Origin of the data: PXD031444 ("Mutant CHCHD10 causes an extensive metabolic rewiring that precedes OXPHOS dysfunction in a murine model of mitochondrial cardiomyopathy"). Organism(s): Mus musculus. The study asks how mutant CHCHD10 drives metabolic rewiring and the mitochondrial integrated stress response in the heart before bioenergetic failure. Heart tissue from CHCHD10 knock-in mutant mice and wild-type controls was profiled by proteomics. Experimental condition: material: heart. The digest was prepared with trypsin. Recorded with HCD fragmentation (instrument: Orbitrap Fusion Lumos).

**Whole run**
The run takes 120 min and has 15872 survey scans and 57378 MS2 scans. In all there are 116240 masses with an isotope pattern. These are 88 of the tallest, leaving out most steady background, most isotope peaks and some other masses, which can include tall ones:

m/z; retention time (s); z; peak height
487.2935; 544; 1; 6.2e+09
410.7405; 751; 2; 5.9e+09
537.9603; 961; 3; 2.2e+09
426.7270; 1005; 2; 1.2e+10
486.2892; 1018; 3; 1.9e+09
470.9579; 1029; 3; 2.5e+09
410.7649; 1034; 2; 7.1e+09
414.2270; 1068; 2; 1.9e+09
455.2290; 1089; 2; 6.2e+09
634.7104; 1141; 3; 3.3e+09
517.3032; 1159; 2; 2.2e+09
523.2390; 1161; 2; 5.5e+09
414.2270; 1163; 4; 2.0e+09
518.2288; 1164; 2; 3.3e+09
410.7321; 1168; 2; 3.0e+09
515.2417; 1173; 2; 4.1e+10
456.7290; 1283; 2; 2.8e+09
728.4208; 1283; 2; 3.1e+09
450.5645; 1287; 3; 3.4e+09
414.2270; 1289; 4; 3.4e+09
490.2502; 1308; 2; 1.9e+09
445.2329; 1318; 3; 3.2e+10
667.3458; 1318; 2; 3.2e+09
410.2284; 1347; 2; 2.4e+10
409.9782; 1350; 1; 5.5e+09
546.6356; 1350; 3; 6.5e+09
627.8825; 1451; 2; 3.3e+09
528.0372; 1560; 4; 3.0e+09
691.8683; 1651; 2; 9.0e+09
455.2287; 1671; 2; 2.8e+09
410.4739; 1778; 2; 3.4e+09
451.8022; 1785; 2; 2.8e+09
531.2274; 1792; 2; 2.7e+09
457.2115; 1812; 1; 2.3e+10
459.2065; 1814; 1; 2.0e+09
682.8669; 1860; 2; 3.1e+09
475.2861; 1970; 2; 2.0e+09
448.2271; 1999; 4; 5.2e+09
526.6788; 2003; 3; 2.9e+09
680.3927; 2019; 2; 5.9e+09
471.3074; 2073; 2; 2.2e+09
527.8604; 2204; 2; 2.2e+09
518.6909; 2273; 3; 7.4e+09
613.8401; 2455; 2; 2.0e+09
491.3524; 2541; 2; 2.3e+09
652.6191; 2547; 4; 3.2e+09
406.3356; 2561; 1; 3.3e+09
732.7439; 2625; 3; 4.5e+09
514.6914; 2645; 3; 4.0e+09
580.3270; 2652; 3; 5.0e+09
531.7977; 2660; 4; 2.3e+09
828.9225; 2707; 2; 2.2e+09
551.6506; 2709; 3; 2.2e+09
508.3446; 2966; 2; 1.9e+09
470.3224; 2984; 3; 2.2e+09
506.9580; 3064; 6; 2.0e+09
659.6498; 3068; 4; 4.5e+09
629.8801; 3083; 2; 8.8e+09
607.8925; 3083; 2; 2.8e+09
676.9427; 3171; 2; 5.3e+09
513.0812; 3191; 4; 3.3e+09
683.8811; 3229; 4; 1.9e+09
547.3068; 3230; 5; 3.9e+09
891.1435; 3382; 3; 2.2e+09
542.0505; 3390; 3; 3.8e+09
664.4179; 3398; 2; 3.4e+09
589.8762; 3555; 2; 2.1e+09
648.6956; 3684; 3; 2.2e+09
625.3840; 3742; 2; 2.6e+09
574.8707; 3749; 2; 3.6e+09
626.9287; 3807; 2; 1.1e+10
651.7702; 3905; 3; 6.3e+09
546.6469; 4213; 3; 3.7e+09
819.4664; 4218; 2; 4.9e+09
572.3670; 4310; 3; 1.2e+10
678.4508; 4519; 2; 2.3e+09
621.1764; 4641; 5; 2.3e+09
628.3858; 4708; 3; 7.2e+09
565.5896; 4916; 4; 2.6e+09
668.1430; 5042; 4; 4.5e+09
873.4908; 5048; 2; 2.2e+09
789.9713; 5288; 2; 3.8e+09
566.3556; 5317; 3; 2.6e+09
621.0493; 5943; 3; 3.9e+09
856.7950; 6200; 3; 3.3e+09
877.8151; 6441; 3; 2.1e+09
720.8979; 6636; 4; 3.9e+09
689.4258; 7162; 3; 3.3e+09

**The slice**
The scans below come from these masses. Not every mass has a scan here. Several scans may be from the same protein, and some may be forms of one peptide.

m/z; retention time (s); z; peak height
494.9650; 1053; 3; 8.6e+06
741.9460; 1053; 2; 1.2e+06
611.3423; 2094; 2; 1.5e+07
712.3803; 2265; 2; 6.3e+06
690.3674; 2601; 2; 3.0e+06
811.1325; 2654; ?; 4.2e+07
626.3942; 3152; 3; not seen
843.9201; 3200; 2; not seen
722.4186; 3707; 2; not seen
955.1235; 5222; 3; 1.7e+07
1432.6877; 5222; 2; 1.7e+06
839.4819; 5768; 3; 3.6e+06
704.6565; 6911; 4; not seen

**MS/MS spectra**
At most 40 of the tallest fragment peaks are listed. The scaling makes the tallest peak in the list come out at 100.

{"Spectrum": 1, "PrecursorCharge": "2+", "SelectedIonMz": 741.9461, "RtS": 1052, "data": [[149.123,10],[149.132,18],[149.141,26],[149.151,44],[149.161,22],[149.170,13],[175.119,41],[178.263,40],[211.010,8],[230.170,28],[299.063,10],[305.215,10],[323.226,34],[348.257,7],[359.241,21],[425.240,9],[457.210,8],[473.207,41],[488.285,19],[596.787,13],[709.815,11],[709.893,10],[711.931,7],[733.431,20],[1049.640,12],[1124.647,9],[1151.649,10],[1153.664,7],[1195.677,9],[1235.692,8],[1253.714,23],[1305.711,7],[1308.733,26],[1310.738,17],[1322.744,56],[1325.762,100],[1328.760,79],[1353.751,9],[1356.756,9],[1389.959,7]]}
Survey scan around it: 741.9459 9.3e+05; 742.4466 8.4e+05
Peak assignments: 175.12: y1 +R | 359.24: y3 +AI | 488.29: y4 +E | 1049.64: y6 +K(tmtpro)E | 1124.65: b4 | 1195.68: b5 +A | 733.43: precursor-NH3^2 | 305.22: whole tag
Best hit: (tmtpro)-EK(tmtpro)EEAIR, 99%

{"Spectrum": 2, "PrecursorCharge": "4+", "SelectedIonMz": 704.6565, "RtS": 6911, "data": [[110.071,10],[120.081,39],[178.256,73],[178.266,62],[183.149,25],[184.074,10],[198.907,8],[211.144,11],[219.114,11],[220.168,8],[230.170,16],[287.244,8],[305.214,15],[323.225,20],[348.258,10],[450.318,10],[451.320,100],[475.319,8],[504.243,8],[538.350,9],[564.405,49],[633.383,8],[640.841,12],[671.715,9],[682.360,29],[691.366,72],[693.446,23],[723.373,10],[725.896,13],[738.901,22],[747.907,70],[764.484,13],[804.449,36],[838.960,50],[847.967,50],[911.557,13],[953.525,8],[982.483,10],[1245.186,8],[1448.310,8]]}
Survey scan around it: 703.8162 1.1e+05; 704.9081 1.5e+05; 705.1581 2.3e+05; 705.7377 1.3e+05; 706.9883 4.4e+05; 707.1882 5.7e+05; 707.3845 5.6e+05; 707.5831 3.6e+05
Peak assignments: 451.32: y1 +K(tmtpro) | 564.41: y2 +L | 693.45: y3 +E | 764.48: y4 +A | 911.56: y5 +F | 640.84: b8^2 | 691.37: b9^2 +T | 747.91: b10^2 +I | 804.45: b11^2 +I | 847.97: b12^2 +S | 682.36: b9-H2O^2 | 738.90: b10-H2O^2 | 838.96: b12-H2O^2 | 183.15: internal-PL-CO | 211.14: internal-PL | 219.11: internal-FA | 120.08: F immonium | 305.21: whole tag
Best hit: (tmtpro)-RPFSQC(cam)LSTIISPLFAELK(tmtpro), 99%

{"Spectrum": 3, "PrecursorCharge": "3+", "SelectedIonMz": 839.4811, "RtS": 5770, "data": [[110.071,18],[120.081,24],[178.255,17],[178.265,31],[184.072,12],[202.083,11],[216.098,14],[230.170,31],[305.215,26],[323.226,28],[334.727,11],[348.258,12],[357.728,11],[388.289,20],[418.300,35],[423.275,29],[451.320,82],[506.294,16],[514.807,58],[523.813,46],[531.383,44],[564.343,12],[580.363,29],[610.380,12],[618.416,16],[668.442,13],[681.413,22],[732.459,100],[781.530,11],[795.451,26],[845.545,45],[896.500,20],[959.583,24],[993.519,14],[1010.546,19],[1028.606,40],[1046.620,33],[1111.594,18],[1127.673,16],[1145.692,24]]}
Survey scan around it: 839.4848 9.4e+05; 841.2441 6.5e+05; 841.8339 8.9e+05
Peak assignments: 451.32: y1 +K(tmtpro) | 580.36: y2 +E | 681.41: y3 +T | 795.45: y4 +N | 896.50: y5 +T | 1010.55: y6 +N | 1111.59: y7 +T | 418.30: b1 +(tmtpro)-L | 531.38: b2 +L | 618.42: b3 +S | 732.46: b4 +N | 845.55: b5 +I | 959.58: b6 +N | 1046.62: b7 +S | 1145.69: b8 +V | 1028.61: b7-H2O | 1127.67: b8-H2O | 184.07: internal-SN-H2O | 202.08: internal-SN | 216.10: internal-TN | 120.08: F immonium | 305.22: whole tag
Best hit: (tmtpro)-LLSNINSVFLTNTNTEK(tmtpro), 99%

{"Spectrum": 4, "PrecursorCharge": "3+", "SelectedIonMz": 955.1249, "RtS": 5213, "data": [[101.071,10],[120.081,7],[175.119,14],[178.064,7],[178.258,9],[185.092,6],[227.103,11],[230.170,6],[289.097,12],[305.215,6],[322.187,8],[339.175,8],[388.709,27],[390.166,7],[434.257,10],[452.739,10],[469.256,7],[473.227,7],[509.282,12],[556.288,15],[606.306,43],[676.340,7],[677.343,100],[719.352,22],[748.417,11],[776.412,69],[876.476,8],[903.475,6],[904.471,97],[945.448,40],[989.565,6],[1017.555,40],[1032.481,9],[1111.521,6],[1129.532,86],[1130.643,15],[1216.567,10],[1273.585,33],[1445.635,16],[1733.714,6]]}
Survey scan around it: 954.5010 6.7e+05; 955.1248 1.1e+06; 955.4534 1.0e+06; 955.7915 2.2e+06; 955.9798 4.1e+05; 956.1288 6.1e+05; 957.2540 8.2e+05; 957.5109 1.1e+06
Peak assignments: 175.12: y1 +R | 322.19: y2 +F | 469.26: y3 +F | 556.29: y4 +S | 719.35: y5 +Y | 945.45: y7 +PE | 473.23: y7^2 | 1032.48: y8 +S | 1129.53: y9 +P | 1216.57: y10 +S | 1273.59: y11 +G | 1445.64: y13 +GD | 1733.71: y15 +C(cam)Q | 434.26: b1 +(tmtpro)-E | 606.31: b3 +GD | 677.34: b4 +A | 776.41: b5 +V | 904.47: b6 +Q | 1017.56: b7 +L | 1130.64: b8 +L | 1111.52: y9-H2O | 748.42: a5 | 876.48: a6 | 989.57: a7 | 185.09: internal-SP | 227.10: internal-PE | 289.10: internal-C(cam)Q | 390.17: internal-PEY | 101.07: Q immonium | 120.08: F immonium | 305.22: whole tag
Best hit: (tmtpro)-EGDAVQLLC(cam)QGDGSPSPEYSFFR, 99%

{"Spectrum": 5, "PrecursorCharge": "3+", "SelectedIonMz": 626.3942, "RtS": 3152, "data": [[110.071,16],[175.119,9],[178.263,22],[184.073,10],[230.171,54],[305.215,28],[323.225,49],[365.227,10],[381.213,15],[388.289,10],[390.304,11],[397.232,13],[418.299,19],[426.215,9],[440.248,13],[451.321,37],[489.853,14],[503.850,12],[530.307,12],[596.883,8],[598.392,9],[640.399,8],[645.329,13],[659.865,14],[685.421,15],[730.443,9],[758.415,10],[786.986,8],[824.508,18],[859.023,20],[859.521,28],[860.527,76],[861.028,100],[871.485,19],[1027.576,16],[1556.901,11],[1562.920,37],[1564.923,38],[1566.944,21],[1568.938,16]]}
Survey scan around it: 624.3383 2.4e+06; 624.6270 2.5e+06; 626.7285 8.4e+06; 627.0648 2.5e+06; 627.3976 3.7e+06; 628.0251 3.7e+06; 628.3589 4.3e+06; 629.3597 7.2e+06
Peak assignments: 451.32: y1 +K(tmtpro) | 598.39: y2 +F | 685.42: y3 +S | 871.49: y5 +GE | 1027.58: y7 +GV | 730.44: y8^2 +K(tmtpro) | 418.30: b1 +(tmtpro)-L | 503.85: b4^2 +K(tmtpro)GV | 596.88: b6^2 +GE | 640.40: b7^2 +S | 390.30: a1 | 305.22: whole tag
Best hit: (tmtpro)-LK(tmtpro)GVGESFK(tmtpro), 99%

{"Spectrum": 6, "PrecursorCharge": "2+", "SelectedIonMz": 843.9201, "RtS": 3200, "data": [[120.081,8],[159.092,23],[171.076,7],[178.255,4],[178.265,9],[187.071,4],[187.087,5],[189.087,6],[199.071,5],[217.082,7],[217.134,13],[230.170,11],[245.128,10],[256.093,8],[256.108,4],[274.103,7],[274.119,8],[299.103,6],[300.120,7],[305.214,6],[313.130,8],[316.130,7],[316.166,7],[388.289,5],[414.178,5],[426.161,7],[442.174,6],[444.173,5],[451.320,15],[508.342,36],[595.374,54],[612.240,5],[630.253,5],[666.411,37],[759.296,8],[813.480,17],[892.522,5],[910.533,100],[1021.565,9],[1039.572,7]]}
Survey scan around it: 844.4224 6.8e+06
Peak assignments: 451.32: y1 +K(tmtpro) | 508.34: y2 +G | 595.37: y3 +S | 666.41: y4 +A | 813.48: y5 +F | 910.53: y6 +P | 1039.57: y7 +E | 189.09: b2 +TS | 892.52: y6-H2O | 1021.57: y7-H2O | 171.08: b2-H2O | 300.12: b3-H2O | 444.17: b5-H2O | 630.25: b6-H2O | 759.30: b7-H2O | 187.07: internal-EG | 199.07: internal-SE-H2O | 217.08: internal-SE | 217.13: internal-PF-CO | 245.13: internal-PF | 256.09: internal-SEG-H2O | 256.11: internal-SW-H2O | 274.10: internal-SEG | 274.12: internal-SW | 316.13: internal-WE | 316.17: internal-PFA | 120.08: F immonium | 159.09: W immonium | 305.21: whole tag
Best hit: TSEGSWEPFASGK(tmtpro), 99%

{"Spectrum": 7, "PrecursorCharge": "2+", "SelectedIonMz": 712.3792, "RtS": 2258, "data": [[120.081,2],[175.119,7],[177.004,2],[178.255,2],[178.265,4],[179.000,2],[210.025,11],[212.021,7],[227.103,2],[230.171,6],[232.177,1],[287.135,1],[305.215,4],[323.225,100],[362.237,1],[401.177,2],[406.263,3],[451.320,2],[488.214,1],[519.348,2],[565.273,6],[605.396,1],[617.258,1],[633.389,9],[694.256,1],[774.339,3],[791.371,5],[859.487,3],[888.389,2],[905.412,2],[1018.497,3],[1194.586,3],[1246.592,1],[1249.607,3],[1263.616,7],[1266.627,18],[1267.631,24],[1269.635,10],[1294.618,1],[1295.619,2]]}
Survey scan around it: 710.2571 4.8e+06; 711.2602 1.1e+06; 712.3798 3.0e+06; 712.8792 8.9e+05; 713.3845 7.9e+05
Peak assignments: 175.12: y1 +R | 565.27: y4 +FNE | 791.37: y6 +PE | 905.41: y7 +N | 1018.50: y8 +L | 406.26: b1 +(tmtpro)-T | 519.35: b2 +L | 633.39: b3 +N | 859.49: b5 +PE | 287.14: y2-NH3 | 401.18: y3-NH3 | 774.34: y6-NH3 | 888.39: y7-NH3 | 605.40: a3 | 120.08: F immonium | 305.22: whole tag
Best hit: (tmtpro)-TLNPEFNER, 99%

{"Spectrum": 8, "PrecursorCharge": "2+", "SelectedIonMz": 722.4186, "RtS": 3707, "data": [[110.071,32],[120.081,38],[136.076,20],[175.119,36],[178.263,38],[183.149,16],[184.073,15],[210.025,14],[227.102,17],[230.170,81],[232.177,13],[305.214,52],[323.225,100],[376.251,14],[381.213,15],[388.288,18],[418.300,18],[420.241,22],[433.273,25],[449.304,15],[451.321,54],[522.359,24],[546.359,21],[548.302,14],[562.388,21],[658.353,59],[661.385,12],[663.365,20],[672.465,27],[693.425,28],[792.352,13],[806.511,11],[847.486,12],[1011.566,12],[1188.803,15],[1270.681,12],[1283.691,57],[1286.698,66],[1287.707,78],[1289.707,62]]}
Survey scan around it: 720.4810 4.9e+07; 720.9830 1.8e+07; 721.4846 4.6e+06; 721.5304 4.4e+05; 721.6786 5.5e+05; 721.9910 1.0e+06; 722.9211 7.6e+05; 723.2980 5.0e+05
Peak assignments: 175.12: y1 +R | 1011.57: y8 | 433.27: b1 +(tmtpro)-Q | 546.36: b2 +L | 693.43: b3 +F | 806.51: b4 +L | 120.08: F immonium | 136.08: Y immonium | 305.21: whole tag
Best hit: (tmtpro)-QLFLQTYAR, 99%

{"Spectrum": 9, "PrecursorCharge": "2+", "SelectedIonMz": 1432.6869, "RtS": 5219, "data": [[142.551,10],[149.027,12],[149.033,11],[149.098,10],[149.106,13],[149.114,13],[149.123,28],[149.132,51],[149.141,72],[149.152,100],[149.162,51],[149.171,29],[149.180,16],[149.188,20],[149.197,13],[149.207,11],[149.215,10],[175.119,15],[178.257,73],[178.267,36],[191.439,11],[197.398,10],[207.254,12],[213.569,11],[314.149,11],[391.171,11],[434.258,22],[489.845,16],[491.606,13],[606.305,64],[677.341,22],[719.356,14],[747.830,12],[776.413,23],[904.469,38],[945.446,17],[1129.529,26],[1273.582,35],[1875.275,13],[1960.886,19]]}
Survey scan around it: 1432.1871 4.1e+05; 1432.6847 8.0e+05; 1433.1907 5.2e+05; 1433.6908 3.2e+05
Peak assignments: 175.12: y1 +R | 719.36: y5 | 945.45: y7 +PE | 1129.53: y9 +PS | 1273.58: y11 +GS | 434.26: b1 +(tmtpro)-E | 606.31: b3 +GD | 677.34: b4 +A | 776.41: b5 +V | 904.47: b6 +Q
Best hit: (tmtpro)-EGDAVQLLC(cam)QGDGSPSPEYSFFR isolated at M+1, 90%

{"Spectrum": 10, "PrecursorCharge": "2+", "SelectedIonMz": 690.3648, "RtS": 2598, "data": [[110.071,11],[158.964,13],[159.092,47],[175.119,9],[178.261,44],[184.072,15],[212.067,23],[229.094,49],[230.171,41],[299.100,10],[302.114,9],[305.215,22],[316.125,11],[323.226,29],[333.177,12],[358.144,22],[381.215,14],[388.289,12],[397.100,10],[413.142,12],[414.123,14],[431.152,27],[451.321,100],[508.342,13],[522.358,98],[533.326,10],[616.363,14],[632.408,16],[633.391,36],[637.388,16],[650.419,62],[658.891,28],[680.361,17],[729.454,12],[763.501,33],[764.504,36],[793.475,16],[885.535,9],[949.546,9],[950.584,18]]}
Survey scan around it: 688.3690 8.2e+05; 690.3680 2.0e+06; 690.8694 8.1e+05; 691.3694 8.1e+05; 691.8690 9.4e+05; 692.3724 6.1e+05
Peak assignments: 451.32: y1 +K(tmtpro) | 522.36: y2 +A | 650.42: y3 +Q | 763.50: y4 +L | 229.09: b2 +NN | 316.13: b3 +S | 431.15: b4 +D | 632.41: y3-H2O | 633.39: y3-NH3 | 212.07: b2-NH3 | 299.10: b3-NH3 | 413.14: b4-H2O | 414.12: b4-NH3 | 302.11: internal-DW | 159.09: W immonium | 305.22: whole tag
Best hit: NNSDWLQAK(tmtpro), 99%

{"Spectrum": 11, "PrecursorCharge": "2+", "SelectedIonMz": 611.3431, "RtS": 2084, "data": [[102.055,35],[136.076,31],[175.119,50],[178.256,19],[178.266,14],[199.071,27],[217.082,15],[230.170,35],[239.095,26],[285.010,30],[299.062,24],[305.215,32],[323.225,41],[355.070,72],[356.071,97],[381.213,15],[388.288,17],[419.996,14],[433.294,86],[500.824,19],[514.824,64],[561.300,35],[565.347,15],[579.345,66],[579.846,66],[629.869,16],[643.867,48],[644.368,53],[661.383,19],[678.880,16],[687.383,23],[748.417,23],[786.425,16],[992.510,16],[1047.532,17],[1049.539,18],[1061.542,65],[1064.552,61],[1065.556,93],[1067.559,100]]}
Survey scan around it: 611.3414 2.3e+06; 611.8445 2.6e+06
Peak assignments: 175.12: y1 +R | 561.30: y5 | 661.38: b3 +(tmtpro)-NLE | 748.42: b4 +S | 644.37: b3-NH3 | 102.06: E immonium | 305.22: whole tag
Best hit: (tmtpro)-NLESLGER, 90%

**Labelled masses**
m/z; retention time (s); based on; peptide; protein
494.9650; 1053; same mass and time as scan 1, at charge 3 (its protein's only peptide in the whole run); (tmtpro)-EK(tmtpro)EEAIR; Eps15l1 (rests on one peptide)
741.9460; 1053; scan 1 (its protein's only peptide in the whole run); (tmtpro)-EK(tmtpro)EEAIR; Eps15l1 (rests on one peptide)
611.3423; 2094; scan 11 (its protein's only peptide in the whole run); (tmtpro)-NLESLGER; Mrps6 (rests on one peptide)
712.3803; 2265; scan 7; (tmtpro)-TLNPEFNER; Esyt1
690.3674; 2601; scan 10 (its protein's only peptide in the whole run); NNSDWLQAK(tmtpro); Nudt12 (rests on one peptide)
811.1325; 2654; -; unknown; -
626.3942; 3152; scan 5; (tmtpro)-LK(tmtpro)GVGESFK(tmtpro); Hyou1
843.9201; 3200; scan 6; TSEGSWEPFASGK(tmtpro); Ttr
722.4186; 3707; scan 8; (tmtpro)-QLFLQTYAR; Copa
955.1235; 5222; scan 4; (tmtpro)-EGDAVQLLC(cam)QGDGSPSPEYSFFR; Bcam
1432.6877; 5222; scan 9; (tmtpro)-EGDAVQLLC(cam)QGDGSPSPEYSFFR isolated at M+1; Bcam
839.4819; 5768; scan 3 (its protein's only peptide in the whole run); (tmtpro)-LLSNINSVFLTNTNTEK(tmtpro); Adgre5 (rests on one peptide)
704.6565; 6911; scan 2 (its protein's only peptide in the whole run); (tmtpro)-RPFSQC(cam)LSTIISPLFAELK(tmtpro); Stk24 (rests on one peptide)